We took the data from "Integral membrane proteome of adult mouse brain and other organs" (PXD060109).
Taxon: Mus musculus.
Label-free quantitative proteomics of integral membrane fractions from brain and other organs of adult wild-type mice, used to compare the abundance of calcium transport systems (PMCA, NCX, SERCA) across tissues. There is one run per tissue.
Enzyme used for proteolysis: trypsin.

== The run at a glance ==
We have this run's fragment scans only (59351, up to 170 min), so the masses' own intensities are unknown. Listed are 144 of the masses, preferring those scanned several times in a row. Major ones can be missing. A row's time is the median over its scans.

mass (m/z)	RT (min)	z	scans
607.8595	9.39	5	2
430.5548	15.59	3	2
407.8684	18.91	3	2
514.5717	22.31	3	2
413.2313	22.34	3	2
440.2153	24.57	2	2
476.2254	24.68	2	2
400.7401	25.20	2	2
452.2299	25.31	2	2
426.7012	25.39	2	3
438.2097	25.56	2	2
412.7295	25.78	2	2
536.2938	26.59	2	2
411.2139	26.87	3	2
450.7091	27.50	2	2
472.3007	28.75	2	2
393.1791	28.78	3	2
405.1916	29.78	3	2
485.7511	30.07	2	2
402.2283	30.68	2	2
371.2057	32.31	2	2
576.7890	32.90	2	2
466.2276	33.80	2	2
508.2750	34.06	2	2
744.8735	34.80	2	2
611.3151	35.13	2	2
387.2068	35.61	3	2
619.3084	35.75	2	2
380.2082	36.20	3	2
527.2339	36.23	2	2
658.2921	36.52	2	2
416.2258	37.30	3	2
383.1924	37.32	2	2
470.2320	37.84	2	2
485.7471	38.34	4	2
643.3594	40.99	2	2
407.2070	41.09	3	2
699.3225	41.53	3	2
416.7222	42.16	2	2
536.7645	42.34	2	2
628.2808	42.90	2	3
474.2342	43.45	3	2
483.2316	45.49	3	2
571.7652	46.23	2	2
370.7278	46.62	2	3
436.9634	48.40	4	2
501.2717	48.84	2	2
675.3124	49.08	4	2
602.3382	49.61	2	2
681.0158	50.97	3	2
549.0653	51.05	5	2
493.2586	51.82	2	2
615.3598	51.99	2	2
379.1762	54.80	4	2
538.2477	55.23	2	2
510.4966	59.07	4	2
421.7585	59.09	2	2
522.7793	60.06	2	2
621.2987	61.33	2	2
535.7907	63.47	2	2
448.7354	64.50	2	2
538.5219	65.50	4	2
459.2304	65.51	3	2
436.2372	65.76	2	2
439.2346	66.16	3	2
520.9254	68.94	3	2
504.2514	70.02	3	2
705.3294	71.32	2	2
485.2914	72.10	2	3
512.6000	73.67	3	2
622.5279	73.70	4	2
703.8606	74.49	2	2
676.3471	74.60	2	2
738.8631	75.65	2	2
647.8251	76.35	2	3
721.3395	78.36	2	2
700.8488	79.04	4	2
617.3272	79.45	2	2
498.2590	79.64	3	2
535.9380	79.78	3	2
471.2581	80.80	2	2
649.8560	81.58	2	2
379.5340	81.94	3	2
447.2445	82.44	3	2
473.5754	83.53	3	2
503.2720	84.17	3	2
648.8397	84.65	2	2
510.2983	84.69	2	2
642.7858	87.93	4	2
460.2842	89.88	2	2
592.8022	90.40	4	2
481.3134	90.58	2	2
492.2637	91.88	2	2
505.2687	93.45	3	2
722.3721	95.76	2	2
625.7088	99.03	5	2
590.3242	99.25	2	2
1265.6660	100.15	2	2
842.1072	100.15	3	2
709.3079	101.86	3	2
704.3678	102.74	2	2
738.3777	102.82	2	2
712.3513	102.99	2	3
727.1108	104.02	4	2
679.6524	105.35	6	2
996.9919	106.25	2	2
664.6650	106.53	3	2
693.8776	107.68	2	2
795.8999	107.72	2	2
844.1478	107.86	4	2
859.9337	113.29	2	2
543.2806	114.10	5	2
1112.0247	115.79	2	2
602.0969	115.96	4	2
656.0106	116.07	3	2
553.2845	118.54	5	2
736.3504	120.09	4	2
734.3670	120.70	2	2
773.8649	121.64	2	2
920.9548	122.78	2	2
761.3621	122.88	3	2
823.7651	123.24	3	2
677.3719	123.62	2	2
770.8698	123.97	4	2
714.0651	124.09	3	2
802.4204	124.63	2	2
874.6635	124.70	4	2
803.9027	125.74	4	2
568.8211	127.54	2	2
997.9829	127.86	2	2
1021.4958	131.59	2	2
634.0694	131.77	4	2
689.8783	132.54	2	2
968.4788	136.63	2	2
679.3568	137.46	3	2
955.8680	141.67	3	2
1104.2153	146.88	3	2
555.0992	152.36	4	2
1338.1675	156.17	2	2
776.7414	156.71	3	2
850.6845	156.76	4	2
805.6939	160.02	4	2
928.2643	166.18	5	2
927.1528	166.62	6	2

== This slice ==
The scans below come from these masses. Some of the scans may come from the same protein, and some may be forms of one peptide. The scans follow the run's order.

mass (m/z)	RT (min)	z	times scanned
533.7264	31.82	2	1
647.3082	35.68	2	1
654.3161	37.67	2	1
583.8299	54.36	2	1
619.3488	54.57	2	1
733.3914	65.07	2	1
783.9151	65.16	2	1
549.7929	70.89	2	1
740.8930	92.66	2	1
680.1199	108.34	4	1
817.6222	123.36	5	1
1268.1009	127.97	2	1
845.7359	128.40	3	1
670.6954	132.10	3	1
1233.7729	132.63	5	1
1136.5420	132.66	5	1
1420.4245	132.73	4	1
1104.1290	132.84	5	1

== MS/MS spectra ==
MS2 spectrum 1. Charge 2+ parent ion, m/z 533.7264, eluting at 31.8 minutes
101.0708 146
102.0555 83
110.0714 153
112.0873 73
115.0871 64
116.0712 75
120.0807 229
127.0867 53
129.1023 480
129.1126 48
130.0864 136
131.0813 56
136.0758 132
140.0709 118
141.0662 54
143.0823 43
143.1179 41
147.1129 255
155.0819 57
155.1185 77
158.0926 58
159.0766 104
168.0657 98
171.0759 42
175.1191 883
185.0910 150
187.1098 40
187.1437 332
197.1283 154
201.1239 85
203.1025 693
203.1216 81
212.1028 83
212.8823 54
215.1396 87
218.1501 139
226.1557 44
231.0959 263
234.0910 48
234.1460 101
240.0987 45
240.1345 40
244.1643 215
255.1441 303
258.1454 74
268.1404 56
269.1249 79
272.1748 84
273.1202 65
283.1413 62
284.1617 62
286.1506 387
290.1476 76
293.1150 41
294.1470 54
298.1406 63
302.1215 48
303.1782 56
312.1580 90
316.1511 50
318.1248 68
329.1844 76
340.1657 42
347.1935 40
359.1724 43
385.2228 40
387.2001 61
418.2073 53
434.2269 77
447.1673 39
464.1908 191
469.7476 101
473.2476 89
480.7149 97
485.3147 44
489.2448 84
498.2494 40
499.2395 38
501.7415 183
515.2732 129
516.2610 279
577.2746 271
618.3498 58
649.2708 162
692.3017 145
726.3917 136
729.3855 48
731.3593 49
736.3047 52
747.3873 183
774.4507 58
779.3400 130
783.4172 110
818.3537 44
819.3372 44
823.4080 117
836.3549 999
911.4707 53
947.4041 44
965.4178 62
Sequence: TEGSDLC(pam)DR (confidence 90%)
Fragment assignments:
  102.0555 imm(E)
  112.0873 imm(R-NH3)
  129.1126 imm(R)
  158.0926 y1-NH3
  175.1191 y1
  203.1025 a2
  231.0959 b2
  273.1202 y2-NH3
  290.1476 y2
  298.1406 SDL-H2O internal
  316.1511 SDL internal
  447.1673 y3-NH3
  464.1908 y3
  577.2746 y4
  692.3017 y5
  779.3400 y6
  818.3537 y7-H2O
  819.3372 y7-NH3
  836.3549 y7
  947.4041 y8-H2O

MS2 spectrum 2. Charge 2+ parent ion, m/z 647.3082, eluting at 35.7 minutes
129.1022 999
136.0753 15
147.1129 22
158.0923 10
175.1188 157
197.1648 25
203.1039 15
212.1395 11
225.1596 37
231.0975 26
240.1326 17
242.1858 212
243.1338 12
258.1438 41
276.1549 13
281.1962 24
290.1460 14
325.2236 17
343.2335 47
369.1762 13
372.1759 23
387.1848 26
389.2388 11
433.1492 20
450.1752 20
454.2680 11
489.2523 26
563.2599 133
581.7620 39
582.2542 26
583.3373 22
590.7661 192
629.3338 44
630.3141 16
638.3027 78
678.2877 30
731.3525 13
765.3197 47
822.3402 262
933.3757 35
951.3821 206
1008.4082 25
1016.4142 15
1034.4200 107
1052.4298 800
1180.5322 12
Sequence: LKTEGSDLC(cam)DR (confidence 99%)
Fragment assignments:
  158.0923 y1-NH3
  175.1188 y1
  203.1039 TE-CO internal
  225.1596 b2-NH3
  231.0975 TE internal
  242.1858 b2
  290.1460 y2
  325.2236 b3-H2O
  343.2335 b3
  433.1492 y3-NH3
  450.1752 y3
  454.2680 b4-H2O
  563.2599 y4
  581.7620 y10-H2O++
  582.2542 y10-NH3++
  590.7661 y10++
  638.3027 parent-H2O++
  678.2877 y5
  731.3525 b7
  765.3197 y6
  822.3402 y7
  933.3757 y8-H2O
  951.3821 y8
  1034.4200 y9-H2O
  1052.4298 y9
  1180.5322 y10

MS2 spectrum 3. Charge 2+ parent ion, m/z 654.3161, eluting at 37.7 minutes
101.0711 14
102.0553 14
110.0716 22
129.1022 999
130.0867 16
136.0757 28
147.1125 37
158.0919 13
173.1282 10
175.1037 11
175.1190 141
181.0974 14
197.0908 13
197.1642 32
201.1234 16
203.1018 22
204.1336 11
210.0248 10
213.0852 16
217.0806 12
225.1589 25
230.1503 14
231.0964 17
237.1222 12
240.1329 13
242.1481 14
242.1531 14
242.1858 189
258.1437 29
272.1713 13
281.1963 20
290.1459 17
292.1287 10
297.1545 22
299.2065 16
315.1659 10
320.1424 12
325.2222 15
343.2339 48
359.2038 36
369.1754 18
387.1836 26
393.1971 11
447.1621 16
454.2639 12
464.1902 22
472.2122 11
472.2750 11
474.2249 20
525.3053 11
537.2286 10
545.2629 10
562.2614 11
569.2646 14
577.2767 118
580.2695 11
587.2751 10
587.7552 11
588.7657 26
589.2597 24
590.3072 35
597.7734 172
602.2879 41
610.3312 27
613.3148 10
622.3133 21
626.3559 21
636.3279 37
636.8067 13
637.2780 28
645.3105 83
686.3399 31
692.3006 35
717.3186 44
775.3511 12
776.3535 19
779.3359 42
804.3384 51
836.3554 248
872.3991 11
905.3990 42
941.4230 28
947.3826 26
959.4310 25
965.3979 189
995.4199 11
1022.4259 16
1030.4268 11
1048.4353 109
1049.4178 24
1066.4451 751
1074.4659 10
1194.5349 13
Relative to scan 2, the neutral mass is about 14.02 Da heavier. Recurring here: that scan's b2, b3, y1 and y2. Moved by the same mass: that scan's y3 to 464.1902, y4 to 577.2767, y5 to 692.3006, y6 to 779.3359, y7 to 836.3554.
Sequence: LKTEGSDLC(pam)DR (confidence 75%); alternatively another sequence or form (confidence 25%)
Fragment assignments:
  102.0553 imm(E)
  158.0919 y1-NH3
  175.1190 y1
  203.1018 TE-CO internal
  213.0852 TE-H2O internal
  225.1589 b2-NH3
  230.1503 KT internal
  231.0964 TE internal
  242.1858 b2
  290.1459 y2
  325.2222 b3-H2O
  343.2339 b3
  447.1621 y3-NH3
  454.2639 b4-H2O
  464.1902 y3
  472.2750 b4
  577.2767 y4
  588.7657 y10-H2O++
  589.2597 y10-NH3++
  597.7734 y10++
  645.3105 parent-H2O++
  692.3006 y5
  779.3359 y6
  836.3554 y7
  947.3826 y8-H2O
  965.3979 y8
  1048.4353 y9-H2O
  1049.4178 y9-NH3
  1066.4451 y9
  1194.5349 y10

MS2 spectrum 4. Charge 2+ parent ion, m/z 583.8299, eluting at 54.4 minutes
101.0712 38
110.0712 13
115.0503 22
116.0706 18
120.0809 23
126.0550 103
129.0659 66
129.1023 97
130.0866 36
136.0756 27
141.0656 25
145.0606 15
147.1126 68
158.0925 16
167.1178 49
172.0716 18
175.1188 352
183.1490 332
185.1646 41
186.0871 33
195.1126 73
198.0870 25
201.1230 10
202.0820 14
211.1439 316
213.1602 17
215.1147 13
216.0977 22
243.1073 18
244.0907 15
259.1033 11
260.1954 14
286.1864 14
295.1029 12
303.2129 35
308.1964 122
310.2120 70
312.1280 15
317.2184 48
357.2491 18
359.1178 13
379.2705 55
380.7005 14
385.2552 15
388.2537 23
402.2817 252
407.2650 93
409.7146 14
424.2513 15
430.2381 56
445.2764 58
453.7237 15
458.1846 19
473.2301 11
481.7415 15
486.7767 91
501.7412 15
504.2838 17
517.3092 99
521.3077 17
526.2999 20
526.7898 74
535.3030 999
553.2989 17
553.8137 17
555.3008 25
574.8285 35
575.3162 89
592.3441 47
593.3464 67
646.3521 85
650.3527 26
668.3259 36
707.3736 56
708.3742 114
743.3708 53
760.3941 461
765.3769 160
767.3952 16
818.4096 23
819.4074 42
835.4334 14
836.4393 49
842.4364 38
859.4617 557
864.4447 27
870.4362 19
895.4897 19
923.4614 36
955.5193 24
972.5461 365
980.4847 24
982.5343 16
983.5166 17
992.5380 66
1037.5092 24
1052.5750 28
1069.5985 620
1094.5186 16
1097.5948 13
Sequence: PPLVNEDVKR (confidence 99%)
Fragment assignments:
  158.0925 y1-NH3
  167.1178 a2
  175.1188 y1
  183.1490 PL-CO internal
  185.1646 LV-CO internal
  195.1126 b2
  211.1439 PL internal
  213.1602 LV internal
  216.0977 NE-CO internal
  244.0907 NE internal
  286.1864 y2-NH3
  303.2129 y2
  308.1964 b3
  310.2120 PLV internal
  359.1178 NED internal
  379.2705 a4
  380.7005 y6++
  385.2552 y3-NH3
  402.2817 y3
  407.2650 b4
  430.2381 y7++
  458.1846 VNED internal
  486.7767 y8++
  504.2838 b5-NH3
  517.3092 y4
  521.3077 b5
  526.2999 y9-H2O++
  526.7898 y9-NH3++
  535.3030 y9++
  553.2989 PLVNE internal
  574.8285 parent-H2O++
  575.3162 parent-NH3++
  646.3521 y5
  650.3527 b6
  668.3259 PLVNED internal
  743.3708 y6-NH3
  760.3941 y6
  765.3769 b7
  842.4364 y7-NH3
  859.4617 y7
  864.4447 b8
  955.5193 y8-NH3
  972.5461 y8
  992.5380 b9
  1052.5750 y9-NH3
  1069.5985 y9

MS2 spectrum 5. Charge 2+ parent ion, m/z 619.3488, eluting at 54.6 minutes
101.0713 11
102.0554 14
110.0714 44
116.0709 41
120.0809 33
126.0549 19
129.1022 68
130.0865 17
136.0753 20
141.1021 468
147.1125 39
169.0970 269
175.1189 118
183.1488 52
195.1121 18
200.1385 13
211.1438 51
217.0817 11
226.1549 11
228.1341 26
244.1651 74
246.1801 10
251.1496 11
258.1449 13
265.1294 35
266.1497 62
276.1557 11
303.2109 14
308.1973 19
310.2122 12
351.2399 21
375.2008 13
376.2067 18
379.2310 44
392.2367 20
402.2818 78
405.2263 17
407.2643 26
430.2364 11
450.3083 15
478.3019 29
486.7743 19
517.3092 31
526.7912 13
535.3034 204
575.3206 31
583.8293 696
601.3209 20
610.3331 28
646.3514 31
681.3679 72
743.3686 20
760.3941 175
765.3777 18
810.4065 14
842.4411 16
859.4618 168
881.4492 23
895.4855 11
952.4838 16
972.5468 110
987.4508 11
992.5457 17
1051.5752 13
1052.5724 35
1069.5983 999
Compared with scan 4, the neutral mass is about 71.04 Da heavier. Shared peaks include scan 4's y5, y6, y7, y7++, y8, y8++, y9 and y9++. Shifted by that mass: that scan's b2 to 266.1497 (b3 here), b3 to 379.2310 (b4 here), b4 to 478.3019 (b5 here).
Sequence: APPLVNEDVKR (confidence 99%)
Fragment assignments:
  102.0554 imm(E)
  141.1021 a2
  169.0970 b2
  175.1189 y1
  183.1488 PL-CO internal
  195.1121 PP internal
  211.1438 PL internal
  266.1497 b3
  303.2109 y2
  308.1973 PPL internal
  310.2122 PLV internal
  351.2399 a4
  379.2310 b4
  402.2818 y3
  407.2643 PPLV internal
  430.2364 y7++
  450.3083 a5
  478.3019 b5
  486.7743 y8++
  517.3092 y4
  526.7912 y9-NH3++
  535.3034 y9++
  575.3206 b6-NH3
  583.8293 y10++
  646.3514 y5
  743.3686 y6-NH3
  760.3941 y6
  842.4411 y7-NH3
  859.4618 y7
  972.5468 y8
  1052.5724 y9-NH3
  1069.5983 y9

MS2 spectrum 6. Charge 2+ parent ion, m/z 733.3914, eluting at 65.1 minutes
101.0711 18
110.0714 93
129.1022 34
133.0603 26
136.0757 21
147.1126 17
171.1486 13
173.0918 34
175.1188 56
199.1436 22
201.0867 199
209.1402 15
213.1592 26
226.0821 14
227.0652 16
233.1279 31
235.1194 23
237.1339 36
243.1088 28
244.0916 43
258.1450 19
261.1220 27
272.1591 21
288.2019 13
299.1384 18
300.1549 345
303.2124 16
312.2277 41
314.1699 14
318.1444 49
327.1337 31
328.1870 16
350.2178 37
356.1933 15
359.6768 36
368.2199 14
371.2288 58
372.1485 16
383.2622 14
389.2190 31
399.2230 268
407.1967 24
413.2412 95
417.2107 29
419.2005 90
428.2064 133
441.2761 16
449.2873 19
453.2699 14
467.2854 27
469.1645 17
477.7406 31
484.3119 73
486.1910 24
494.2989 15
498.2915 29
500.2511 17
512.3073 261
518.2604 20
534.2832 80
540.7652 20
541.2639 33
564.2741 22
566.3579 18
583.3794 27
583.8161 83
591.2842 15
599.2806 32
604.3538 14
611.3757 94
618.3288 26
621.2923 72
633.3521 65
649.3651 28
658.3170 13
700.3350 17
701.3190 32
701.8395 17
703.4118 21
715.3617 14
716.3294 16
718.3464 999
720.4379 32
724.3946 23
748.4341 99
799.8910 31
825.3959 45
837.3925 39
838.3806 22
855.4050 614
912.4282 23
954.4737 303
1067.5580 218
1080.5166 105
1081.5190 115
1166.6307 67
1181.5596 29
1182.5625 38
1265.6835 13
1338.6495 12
Sequence: AEVVLVHPGGGSTSR (confidence 99%)
Fragment assignments:
  110.0714 imm(H)
  171.1486 VV-CO internal
  173.0918 a2
  175.1188 y1
  199.1436 VV internal
  201.0867 b2
  209.1402 VH-CO internal
  213.1592 VL internal
  235.1194 HP internal
  237.1339 VH internal
  272.1591 a3
  300.1549 b3
  312.2277 VVL internal
  328.1870 EVV internal
  350.2178 LVH internal
  359.6768 y8++
  371.2288 a4
  399.2230 b4
  419.2005 y9-H2O++
  428.2064 y9++
  449.2873 VLVH internal
  477.7406 y10++
  484.3119 a5
  494.2989 b5-H2O
  512.3073 b5
  534.2832 y11++
  564.2741 y6
  583.3794 a6
  583.8161 y12++
  611.3757 b6
  621.2923 y7
  633.3521 y13++
  700.3350 y8-H2O
  701.3190 y8-NH3
  718.3464 y8
  720.4379 a7
  748.4341 b7
  837.3925 y9-H2O
  838.3806 y9-NH3
  855.4050 y9
  954.4737 y10
  1067.5580 y11
  1166.6307 y12
  1265.6835 y13

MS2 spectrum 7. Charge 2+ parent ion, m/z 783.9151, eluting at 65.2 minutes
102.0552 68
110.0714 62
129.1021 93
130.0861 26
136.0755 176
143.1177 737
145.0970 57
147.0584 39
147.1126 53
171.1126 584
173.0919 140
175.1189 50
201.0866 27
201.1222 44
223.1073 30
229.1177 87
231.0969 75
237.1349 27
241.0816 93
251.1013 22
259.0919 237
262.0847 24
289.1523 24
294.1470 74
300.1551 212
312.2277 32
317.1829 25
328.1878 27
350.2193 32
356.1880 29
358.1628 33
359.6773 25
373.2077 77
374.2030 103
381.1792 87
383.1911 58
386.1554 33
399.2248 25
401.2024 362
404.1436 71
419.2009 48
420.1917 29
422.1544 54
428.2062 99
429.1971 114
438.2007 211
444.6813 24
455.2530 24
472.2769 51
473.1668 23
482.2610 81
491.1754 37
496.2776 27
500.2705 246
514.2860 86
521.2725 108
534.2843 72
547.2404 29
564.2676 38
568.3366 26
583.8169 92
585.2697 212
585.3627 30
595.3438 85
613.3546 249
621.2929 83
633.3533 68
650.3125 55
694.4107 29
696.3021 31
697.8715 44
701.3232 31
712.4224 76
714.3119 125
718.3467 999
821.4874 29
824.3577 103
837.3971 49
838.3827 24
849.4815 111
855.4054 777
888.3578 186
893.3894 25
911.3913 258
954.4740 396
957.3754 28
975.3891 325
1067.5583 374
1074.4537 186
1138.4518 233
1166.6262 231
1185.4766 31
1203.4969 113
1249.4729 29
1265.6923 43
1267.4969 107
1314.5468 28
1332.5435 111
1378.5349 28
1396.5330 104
Compared with scan 6, this peptide measures about 101.05 Da heavier. The peaks in common include scan 6's y9++, y10, y11, y11++, y12, y12++, y13 and y13++. Moved by the same mass: scan 6's b3 to 401.2024 (b4 here), b4 to 500.2705 (b5 here), b5 to 613.3546 (b6 here), b6 to 712.4224 (b7 here), b7 to 849.4815 (b8 here).
Sequence: TAEVVLVHPGGGSTSR (confidence 99%)
Fragment assignments:
  102.0552 imm(E)
  110.0714 imm(H)
  145.0970 a2
  173.0919 b2
  175.1189 y1
  201.0866 AE internal
  201.1222 EV-CO internal
  229.1177 EV internal
  237.1349 VH internal
  300.1551 AEV internal
  312.2277 VVL internal
  328.1878 EVV internal
  350.2193 LVH internal
  359.6773 y8++
  373.2077 a4
  383.1911 b4-H2O
  399.2248 AEVV internal
  401.2024 b4
  419.2009 y9-H2O++
  428.2062 y9++
  472.2769 a5
  482.2610 b5-H2O
  500.2705 b5
  534.2843 y11++
  547.2404 y6-NH3
  564.2676 y6
  583.8169 y12++
  585.3627 a6
  595.3438 b6-H2O
  613.3546 b6
  621.2929 y7
  633.3533 y13++
  694.4107 b7-H2O
  697.8715 y14++
  701.3232 y8-NH3
  712.4224 b7
  718.3467 y8
  821.4874 a8
  837.3971 y9-H2O
  838.3827 y9-NH3
  849.4815 b8
  855.4054 y9
  954.4740 y10
  1067.5583 y11
  1166.6262 y12
  1265.6923 y13

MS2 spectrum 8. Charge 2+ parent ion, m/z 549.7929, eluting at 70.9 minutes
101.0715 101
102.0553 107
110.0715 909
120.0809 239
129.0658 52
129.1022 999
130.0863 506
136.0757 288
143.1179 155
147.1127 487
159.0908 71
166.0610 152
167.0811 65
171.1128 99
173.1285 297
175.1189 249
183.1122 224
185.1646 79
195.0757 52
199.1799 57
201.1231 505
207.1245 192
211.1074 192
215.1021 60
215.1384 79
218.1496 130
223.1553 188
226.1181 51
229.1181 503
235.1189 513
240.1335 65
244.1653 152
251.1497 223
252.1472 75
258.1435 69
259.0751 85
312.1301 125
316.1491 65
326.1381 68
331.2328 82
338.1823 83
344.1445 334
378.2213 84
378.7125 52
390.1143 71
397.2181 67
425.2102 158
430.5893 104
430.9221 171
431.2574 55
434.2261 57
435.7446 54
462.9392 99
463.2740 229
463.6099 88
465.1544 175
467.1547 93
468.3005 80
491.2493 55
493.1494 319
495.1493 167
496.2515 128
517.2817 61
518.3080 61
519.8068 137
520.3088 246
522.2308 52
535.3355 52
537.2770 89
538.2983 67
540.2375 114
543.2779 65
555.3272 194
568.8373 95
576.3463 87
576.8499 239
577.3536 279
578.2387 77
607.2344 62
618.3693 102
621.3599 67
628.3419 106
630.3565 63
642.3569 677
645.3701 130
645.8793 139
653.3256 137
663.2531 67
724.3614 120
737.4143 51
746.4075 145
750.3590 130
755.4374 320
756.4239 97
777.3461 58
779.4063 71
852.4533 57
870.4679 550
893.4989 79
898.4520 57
Sequence: (fo)-TVDLSSHLAK (confidence 40%); alternatively T(fo)VDLSSHLAK (confidence 40%); alternatively another sequence or form (confidence 20%)
Positional isomers that this scan does not fully resolve.
Fragment assignments, taking the likeliest candidate:
  102.0553 a1
  110.0715 imm(H)
  129.1022 y1-H2O
  130.0863 y1-NH3
  147.1127 y1
  201.1231 a2
  211.1074 b2-H2O
  218.1496 y2
  229.1181 b2
  312.1301 SSH internal
  316.1491 a3
  326.1381 b3-H2O
  331.2328 y3
  338.1823 SHL internal
  344.1445 b3
  378.2213 y7++
  538.2983 y5-NH3
  555.3272 y5
  642.3569 y6
  755.4374 y7
  852.4533 y8-H2O
  870.4679 y8

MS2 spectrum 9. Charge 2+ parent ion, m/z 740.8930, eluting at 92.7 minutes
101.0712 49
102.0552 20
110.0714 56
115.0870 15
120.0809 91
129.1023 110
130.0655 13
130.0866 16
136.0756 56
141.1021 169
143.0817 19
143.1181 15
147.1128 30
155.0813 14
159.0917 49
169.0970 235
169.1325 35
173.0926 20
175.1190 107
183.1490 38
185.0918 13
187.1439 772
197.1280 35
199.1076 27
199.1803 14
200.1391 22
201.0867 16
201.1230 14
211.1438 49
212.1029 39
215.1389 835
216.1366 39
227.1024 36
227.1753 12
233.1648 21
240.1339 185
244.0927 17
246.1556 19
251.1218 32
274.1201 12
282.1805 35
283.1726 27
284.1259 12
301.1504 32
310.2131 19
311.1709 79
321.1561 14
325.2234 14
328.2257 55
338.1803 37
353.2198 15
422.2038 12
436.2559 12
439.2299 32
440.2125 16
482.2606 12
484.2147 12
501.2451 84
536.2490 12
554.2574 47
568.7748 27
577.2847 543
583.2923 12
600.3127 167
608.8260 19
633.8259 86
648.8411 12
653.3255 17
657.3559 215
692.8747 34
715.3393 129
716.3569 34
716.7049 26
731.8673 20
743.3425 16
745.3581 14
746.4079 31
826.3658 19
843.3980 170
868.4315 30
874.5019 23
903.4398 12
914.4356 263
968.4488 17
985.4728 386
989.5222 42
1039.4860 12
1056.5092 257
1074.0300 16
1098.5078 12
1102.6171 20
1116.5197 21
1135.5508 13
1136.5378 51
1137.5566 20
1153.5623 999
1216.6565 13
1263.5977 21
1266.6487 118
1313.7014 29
Sequence: TILPAAAQDVYYR (confidence 99%)
Fragment assignments:
  101.0712 imm(Q)
  115.0870 AA-CO internal
  136.0756 imm(Y)
  141.1021 PA-CO internal
  143.0817 AA internal
  169.0970 PA internal
  175.1190 y1
  183.1490 LP-CO internal
  187.1439 a2
  197.1280 b2-H2O
  199.1803 IL-CO internal
  211.1438 LP internal
  215.1389 b2
  227.1753 IL internal
  240.1339 PAA internal
  244.0927 QD internal
  282.1805 LPA internal
  310.2131 b3-H2O
  311.1709 PAAA internal
  321.1561 y2-NH3
  328.2257 b3
  338.1803 y2
  353.2198 LPAA internal
  422.2038 y6++
  439.2299 PAAAQ internal
  484.2147 y3-NH3
  501.2451 y3
  554.2574 PAAAQD internal
  568.7748 y10-NH3++
  577.2847 y10++
  583.2923 y4-NH3
  600.3127 y4
  633.8259 y11++
  715.3393 y5
  826.3658 y6-NH3
  843.3980 y6
  914.4356 y7
  968.4488 y8-NH3
  985.4728 y8
  1039.4860 y9-NH3
  1056.5092 y9
  1135.5508 y10-H2O
  1136.5378 y10-NH3
  1153.5623 y10
  1266.6487 y11

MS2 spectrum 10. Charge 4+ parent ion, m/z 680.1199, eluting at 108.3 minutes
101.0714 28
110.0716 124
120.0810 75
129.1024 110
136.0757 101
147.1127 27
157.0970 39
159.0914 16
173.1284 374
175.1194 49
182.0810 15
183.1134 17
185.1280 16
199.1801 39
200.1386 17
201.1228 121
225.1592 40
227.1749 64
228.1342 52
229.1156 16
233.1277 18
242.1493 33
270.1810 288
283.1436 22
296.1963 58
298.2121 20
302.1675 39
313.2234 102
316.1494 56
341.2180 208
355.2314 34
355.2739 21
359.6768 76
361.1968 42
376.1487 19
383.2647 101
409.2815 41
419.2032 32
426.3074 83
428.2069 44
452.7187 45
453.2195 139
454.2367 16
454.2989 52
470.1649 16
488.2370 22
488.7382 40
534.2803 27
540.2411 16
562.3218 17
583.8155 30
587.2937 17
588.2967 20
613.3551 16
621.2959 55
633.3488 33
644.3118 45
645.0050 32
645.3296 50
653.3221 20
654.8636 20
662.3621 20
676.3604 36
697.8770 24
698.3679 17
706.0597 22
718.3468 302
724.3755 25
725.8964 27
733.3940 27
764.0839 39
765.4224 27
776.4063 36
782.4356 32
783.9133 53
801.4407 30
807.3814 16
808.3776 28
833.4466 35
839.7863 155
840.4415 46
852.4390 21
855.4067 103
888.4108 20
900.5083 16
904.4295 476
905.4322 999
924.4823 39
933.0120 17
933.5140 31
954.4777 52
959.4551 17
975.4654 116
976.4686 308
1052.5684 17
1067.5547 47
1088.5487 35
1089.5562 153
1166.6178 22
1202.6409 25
Against scan 7, the neutral mass is about 1150.63 Da heavier. Shared peaks include that scan's y9++, y10, y11, y11++, y12, y12++, y13++ and y14++.
Sequence: TVDLSSHLAKVTAEVVLVHPGGGSTSR (confidence 99%)
Fragment assignments:
  110.0716 imm(H)
  173.1284 a2
  175.1194 y1
  183.1134 b2-H2O
  201.1228 b2
  313.2234 LAK internal
  316.1494 b3
  359.6768 y8++
  419.2032 y9-H2O++
  428.2069 y9++
  534.2803 y11++
  583.8155 y12++
  621.2959 y7
  633.3488 y13++
  662.3621 b13++
  697.8770 y14++
  718.3468 y8
  724.3755 y15-H2O++
  733.3940 y15++
  783.9133 y16++
  801.4407 y24+++
  833.4466 y17++
  839.7863 y25+++
  855.4067 y9
  924.4823 b9
  933.0120 y19++
  933.5140 y19++ isotope
  954.4777 y10
  1052.5684 b10
  1067.5547 y11
  1166.6178 y12
Probable co-eluting peptide: GVILAPYGPEWR, charge 2, m/z 679.37; its peaks: b2 157.0970, b3 270.1810, y2 361.1968, b4 383.2647, b5 454.2989, y4 587.2937, y5 644.3118, y6 807.3814, y7 904.4295, y8 975.4654, y9 1088.5487

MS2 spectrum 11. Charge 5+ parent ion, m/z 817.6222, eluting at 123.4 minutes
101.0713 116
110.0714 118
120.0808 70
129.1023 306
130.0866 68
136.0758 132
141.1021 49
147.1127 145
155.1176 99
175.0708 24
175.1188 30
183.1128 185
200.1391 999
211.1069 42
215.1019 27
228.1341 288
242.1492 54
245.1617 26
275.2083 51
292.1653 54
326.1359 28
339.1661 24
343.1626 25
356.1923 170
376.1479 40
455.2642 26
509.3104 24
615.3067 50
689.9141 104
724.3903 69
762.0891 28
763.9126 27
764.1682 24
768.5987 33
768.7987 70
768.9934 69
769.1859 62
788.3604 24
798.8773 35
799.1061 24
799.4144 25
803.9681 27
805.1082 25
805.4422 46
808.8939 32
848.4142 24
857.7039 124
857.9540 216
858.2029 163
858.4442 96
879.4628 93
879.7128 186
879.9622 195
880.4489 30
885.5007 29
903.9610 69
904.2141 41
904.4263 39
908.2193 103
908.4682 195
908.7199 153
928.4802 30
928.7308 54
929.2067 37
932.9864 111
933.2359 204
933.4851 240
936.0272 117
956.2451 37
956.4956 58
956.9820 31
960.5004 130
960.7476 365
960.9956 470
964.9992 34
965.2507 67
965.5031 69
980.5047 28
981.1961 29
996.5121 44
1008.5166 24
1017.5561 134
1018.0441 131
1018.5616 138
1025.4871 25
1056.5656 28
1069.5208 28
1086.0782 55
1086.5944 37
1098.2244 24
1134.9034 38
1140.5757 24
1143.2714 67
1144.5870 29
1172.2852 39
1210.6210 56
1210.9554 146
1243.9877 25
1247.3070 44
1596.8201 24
Sequence: NIQVDSPYDISRAPDELHYTYLDTFGRPVIVAYKK (confidence 99%)
Fragment assignments:
  101.0713 imm(Q)
  110.0714 imm(H)
  120.0808 imm(F)
  129.1023 y1-H2O
  130.0866 y1-NH3
  136.0758 imm(Y)
  147.1127 y1
  200.1391 a2
  211.1069 b2-NH3
  228.1341 b2
  275.2083 y2
  339.1661 b3-NH3
  343.1626 QVD internal
  356.1923 b3
  376.1479 PYD internal
  455.2642 b4
  509.3104 y4
  689.9141 y12++
  724.3903 y18+++
  762.0891 y19+++
  803.9681 y14++
  805.1082 y20+++
  805.4422 y20+++ isotope
  885.5007 y15++
  936.0272 y16++
  980.5047 y25+++
  1017.5561 y17++
  1056.5656 y27+++
  1086.0782 y18++
  1143.2714 y29+++
  1172.2852 y30+++
  1210.6210 y31+++
  1210.9554 y31+++ isotope

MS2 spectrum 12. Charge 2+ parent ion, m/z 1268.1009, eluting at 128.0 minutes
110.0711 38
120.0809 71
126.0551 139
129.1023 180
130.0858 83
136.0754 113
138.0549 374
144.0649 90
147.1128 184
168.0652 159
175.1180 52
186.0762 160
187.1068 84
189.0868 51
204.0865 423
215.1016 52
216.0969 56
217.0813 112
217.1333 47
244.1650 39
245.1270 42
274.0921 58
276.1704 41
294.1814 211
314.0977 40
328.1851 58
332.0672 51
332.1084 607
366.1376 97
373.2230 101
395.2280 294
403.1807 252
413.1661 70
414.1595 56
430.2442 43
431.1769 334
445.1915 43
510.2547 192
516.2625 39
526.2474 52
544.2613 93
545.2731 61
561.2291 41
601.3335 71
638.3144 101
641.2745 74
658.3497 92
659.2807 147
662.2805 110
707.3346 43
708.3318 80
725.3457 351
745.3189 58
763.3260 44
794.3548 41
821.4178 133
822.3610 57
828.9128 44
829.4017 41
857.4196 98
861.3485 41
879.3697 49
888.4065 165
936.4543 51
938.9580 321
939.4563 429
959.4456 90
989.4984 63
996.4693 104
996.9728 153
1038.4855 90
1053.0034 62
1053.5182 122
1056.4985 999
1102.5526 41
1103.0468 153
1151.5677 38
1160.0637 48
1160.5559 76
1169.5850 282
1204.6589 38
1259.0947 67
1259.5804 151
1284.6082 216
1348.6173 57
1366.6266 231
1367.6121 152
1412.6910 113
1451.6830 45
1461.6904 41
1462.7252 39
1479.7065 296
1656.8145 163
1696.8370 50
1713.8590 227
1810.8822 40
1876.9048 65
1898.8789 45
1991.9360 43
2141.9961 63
Sequence: SEDVLDYGPFKDIPAYSQDTFK (confidence 99%)
Fragment assignments:
  120.0809 imm(F)
  129.1023 y1-H2O
  130.0858 y1-NH3
  136.0754 imm(Y)
  147.1128 y1
  187.1068 DV-CO internal
  189.0868 a2
  215.1016 DV internal
  216.0969 SQ internal
  217.0813 b2
  217.1333 PF-CO internal
  245.1270 PF internal
  276.1704 y2-H2O
  294.1814 y2
  314.0977 b3-H2O
  328.1851 DVL internal
  332.1084 b3
  373.2230 PFK internal
  395.2280 y3
  403.1807 a4
  413.1661 b4-H2O
  430.2442 GPFK internal
  431.1769 b4
  510.2547 y4
  516.2625 a5
  526.2474 b5-H2O
  544.2613 b5
  601.3335 PFKDI internal
  638.3144 y5
  641.2745 b6-H2O
  659.2807 b6
  662.2805 PAYSQD internal
  707.3346 y6-H2O
  725.3457 y6
  794.3548 a7
  822.3610 b7
  828.9128 y14++
  857.4196 y15++
  861.3485 b8-H2O
  879.3697 b8
  888.4065 y7
  938.9580 y16++
  939.4563 y16++ isotope
  959.4456 y8
  996.4693 y17++
  996.9728 y17++ isotope
  1038.4855 y9-H2O
  1053.0034 y18++
  1056.4985 y9
  1102.5526 y19++
  1151.5677 y10-H2O
  1160.0637 y20++
  1160.5559 y20++ isotope
  1169.5850 y10
  1259.0947 parent-H2O++
  1259.5804 parent-NH3++
  1284.6082 y11
  1348.6173 b12-H2O
  1366.6266 b12
  1412.6910 y12
  1461.6904 b13-H2O
  1479.7065 b13
  1656.8145 y14
  1696.8370 y15-NH3
  1713.8590 y15
  1876.9048 y16
  1991.9360 y17

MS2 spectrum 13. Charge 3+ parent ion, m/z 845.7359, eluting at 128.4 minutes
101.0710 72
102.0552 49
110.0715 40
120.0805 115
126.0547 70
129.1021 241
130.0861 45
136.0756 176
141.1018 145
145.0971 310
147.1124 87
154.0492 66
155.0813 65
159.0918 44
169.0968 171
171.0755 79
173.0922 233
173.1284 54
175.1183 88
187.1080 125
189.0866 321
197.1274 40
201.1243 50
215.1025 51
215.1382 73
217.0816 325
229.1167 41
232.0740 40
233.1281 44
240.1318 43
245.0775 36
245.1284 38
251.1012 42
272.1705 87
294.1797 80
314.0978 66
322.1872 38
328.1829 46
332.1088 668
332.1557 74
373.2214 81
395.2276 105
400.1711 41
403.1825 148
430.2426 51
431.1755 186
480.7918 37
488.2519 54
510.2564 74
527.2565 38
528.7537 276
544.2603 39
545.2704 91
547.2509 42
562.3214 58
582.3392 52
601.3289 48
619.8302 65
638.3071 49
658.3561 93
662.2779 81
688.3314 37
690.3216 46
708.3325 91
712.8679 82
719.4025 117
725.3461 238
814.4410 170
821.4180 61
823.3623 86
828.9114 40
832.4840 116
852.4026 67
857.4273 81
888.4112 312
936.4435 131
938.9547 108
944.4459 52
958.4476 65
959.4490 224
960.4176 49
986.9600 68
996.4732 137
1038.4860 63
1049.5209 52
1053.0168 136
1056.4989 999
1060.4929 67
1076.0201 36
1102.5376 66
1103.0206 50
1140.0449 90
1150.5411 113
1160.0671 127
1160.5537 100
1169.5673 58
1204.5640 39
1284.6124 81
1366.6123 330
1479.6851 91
The same neutral mass as scan 12, in a different charge state and at about the same time. Shared peaks include scan 12's y11, y14++, y15++, y16++, y17++, y18++, y19++ and y20++.
Sequence: SEDVLDYGPFKDIPAYSQDTFK (confidence 99%)
Fragment assignments:
  101.0710 imm(Q)
  102.0552 imm(E)
  120.0805 imm(F)
  129.1021 y1-H2O
  130.0861 y1-NH3
  136.0756 imm(Y)
  141.1018 PA-CO internal
  147.1124 y1
  155.0813 GP internal
  169.0968 PA internal
  187.1080 DV-CO internal
  189.0866 a2
  201.1243 LD-CO internal
  215.1025 DV internal
  217.0816 b2
  229.1167 LD internal
  245.0775 ED internal
  245.1284 PF internal
  251.1012 YS internal
  294.1797 y2
  314.0978 b3-H2O
  332.1088 b3
  373.2214 PFK internal
  395.2276 y3
  403.1825 a4
  430.2426 GPFK internal
  431.1755 b4
  488.2519 PFKD internal
  510.2564 y4
  528.7537 y9++
  544.2603 b5
  547.2509 PAYSQ internal
  638.3071 y5
  662.2779 PAYSQD internal
  725.3461 y6
  828.9114 y14++
  857.4273 y15++
  888.4112 y7
  938.9547 y16++
  959.4490 y8
  996.4732 y17++
  1038.4860 y9-H2O
  1053.0168 y18++
  1056.4989 y9
  1102.5376 y19++
  1160.0671 y20++
  1169.5673 y10
  1284.6124 y11
  1366.6123 b12
  1479.6851 b13

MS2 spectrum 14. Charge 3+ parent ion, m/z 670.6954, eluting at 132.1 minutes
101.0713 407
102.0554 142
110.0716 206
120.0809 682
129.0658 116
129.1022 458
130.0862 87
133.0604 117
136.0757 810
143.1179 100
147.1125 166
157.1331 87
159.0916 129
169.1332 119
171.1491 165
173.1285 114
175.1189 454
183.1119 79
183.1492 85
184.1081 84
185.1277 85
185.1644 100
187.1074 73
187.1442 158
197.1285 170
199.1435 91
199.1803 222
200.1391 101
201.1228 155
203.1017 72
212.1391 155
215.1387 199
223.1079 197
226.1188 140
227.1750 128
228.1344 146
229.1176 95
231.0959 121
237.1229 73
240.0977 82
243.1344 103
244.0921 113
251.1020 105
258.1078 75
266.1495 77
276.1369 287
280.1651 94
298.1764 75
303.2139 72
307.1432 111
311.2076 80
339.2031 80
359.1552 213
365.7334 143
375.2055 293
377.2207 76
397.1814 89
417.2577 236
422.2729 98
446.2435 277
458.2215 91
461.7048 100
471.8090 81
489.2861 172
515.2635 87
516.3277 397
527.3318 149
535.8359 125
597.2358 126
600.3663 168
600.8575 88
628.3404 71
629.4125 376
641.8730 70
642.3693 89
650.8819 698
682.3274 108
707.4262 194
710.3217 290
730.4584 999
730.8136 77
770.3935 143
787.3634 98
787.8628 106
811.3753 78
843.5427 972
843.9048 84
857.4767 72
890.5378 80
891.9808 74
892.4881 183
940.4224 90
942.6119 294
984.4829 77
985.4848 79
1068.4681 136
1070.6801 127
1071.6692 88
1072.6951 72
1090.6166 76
Sequence: M(ox)KVAC(triox)ITEQVLTLVNKR (confidence 90%)
Fragment assignments:
  101.0713 imm(Q)
  102.0554 imm(E)
  175.1189 y1
  187.1442 IT-CO internal
  197.1285 IT-H2O internal
  200.1391 QV-CO internal
  203.1017 TE-CO internal
  212.1391 b2-CH4SO
  215.1387 IT internal
  228.1344 QV internal
  231.0959 TE internal
  240.0977 EQ-H2O internal
  258.1078 EQ internal
  276.1369 b2
  303.2139 y2
  311.2076 b3-CH4SO
  359.1552 TEQ internal
  365.7334 y6++
  375.2055 b3
  397.1814 b7-H2O++
  417.2577 y3
  422.2729 y7++
  446.2435 b4
  461.7048 b8-H2O++
  471.8090 y8++
  516.3277 y4
  527.3318 y9-NH3++
  535.8359 y9++
  597.2358 b5
  600.3663 y10++
  629.4125 y5
  641.8730 y11-H2O++
  642.3693 y11-NH3++
  650.8819 y11++
  682.3274 b12-H2O++
  707.4262 y12++
  710.3217 b6
  730.4584 y6
  811.3753 b7
  843.5427 y7
  940.4224 b8
  942.6119 y8
  1068.4681 b9
  1070.6801 y9

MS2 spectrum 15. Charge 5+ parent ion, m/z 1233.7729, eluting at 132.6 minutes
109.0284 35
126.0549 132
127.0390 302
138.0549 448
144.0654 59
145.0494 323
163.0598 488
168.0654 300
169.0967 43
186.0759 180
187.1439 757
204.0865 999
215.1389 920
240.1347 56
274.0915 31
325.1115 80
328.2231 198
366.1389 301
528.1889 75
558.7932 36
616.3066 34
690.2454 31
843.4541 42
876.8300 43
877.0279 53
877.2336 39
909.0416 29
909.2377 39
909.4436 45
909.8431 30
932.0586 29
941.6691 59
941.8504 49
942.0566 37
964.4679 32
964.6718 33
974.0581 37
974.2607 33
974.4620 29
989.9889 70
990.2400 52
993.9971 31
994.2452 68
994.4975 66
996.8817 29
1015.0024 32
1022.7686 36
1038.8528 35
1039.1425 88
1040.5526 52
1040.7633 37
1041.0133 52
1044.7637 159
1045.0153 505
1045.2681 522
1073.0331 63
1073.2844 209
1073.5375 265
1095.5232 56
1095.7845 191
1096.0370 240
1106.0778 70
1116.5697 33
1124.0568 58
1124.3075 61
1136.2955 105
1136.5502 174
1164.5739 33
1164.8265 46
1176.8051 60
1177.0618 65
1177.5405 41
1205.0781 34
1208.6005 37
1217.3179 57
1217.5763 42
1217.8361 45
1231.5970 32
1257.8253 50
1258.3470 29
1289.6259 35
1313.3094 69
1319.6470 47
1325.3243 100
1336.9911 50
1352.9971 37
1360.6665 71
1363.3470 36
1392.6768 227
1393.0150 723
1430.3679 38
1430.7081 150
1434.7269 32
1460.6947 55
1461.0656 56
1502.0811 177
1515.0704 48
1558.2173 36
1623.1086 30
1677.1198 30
Sequence: no reliable match

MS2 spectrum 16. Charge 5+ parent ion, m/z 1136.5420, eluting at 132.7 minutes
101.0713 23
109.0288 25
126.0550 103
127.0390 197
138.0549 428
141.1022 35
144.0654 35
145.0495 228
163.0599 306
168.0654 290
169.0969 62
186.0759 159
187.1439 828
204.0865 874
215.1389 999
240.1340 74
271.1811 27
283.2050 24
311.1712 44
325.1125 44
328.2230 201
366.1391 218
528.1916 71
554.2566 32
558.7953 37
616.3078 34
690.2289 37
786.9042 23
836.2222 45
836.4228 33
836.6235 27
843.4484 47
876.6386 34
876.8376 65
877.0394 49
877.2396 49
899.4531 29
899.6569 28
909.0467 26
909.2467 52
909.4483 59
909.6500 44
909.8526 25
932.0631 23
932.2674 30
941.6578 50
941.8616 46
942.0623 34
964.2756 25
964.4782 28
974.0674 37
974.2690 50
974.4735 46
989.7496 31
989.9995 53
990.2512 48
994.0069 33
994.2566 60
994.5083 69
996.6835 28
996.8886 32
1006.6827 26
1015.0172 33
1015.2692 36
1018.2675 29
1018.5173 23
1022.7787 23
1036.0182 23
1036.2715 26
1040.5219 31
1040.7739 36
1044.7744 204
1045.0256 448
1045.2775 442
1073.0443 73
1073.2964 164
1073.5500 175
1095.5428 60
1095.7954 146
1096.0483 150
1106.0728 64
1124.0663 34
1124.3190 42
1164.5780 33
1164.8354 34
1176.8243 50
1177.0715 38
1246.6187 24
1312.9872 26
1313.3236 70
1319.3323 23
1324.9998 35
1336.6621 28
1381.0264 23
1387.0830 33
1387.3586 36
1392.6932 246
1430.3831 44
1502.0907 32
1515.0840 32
Sequence: unidentified

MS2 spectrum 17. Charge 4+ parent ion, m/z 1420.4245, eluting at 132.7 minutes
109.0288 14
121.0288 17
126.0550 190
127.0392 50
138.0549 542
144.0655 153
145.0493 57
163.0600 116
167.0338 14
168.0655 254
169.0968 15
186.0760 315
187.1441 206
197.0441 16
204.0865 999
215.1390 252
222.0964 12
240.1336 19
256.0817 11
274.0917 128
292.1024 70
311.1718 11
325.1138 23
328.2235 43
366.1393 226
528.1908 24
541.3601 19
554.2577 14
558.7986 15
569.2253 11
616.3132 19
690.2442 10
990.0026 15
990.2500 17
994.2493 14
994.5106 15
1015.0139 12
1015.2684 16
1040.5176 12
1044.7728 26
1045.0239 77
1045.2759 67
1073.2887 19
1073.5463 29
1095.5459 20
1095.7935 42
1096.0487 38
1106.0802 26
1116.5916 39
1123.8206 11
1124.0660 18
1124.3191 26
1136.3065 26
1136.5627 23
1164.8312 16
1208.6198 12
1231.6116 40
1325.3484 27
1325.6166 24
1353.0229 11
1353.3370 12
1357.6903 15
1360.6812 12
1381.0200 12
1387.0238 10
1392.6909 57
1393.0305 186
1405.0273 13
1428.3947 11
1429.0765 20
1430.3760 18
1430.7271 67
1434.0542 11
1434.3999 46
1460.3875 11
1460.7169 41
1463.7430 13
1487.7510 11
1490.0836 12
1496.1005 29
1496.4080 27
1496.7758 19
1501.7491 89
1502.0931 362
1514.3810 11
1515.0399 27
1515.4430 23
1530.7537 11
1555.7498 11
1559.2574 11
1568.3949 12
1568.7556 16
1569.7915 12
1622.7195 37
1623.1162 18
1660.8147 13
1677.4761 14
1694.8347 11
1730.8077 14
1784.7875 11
Sequence: no peptide assigned

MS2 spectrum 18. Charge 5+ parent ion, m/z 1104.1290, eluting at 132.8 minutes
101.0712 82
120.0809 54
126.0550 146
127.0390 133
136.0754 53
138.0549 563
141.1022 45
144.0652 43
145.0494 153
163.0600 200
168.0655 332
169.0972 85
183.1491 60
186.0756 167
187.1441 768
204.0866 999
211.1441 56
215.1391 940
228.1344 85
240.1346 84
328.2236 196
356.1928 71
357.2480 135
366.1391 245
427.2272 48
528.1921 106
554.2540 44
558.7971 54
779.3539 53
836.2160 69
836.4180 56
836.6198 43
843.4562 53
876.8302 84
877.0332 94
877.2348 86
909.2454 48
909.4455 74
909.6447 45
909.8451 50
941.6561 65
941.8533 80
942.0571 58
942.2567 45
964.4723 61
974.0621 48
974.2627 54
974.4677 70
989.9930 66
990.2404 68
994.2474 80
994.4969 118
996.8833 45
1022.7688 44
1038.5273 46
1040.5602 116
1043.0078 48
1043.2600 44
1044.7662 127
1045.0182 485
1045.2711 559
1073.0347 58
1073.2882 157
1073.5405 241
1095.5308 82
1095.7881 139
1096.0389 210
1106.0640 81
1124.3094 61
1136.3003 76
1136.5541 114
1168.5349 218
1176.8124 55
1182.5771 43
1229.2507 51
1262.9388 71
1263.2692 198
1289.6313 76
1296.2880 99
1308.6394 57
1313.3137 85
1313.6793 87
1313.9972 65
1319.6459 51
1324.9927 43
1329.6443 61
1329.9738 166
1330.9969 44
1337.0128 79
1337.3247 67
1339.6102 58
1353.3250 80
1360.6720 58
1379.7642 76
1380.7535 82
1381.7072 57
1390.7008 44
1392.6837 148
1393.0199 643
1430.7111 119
Sequence: no reliable match

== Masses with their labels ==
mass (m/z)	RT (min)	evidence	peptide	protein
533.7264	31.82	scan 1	TEGSDLC(pam)DR	Rpn1
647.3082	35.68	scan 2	LKTEGSDLC(cam)DR	Rpn1
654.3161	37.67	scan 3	LKTEGSDLC(pam)DR (uncertain)	Rpn1, if the peptide is right
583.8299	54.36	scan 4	PPLVNEDVKR	Rpn1
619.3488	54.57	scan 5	APPLVNEDVKR	Rpn1
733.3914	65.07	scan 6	AEVVLVHPGGGSTSR	Rpn1
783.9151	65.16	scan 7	TAEVVLVHPGGGSTSR	Rpn1
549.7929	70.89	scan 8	(fo)-TVDLSSHLAK (site uncertain)	Rpn1
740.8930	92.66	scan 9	TILPAAAQDVYYR	Rpn1
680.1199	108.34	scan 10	TVDLSSHLAKVTAEVVLVHPGGGSTSR	Rpn1
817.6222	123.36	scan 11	NIQVDSPYDISRAPDELHYTYLDTFGRPVIVAYKK	Rpn1
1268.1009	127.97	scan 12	SEDVLDYGPFKDIPAYSQDTFK	Rpn1
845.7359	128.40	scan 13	SEDVLDYGPFKDIPAYSQDTFK	Rpn1
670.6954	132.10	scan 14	M(ox)KVAC(triox)ITEQVLTLVNKR	Rpn1
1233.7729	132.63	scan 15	unassigned	-
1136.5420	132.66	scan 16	unassigned	-
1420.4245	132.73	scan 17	unassigned	-
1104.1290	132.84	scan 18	unassigned	-

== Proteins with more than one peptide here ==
- Scans 1, 2, 4, 5, 6, 7, 8, 9, 10, 11, 12, 13 and 14: 12 peptides of Dolichyl-diphosphooligosaccharide--protein glycosyltransferase subunit 1 (Rpn1, Q91YQ5). These scans cover residues 29-66, 195-216, 283-295, 381-415, 474-490 and 538-548 of its 608 residues. Scan 3 may belong here too.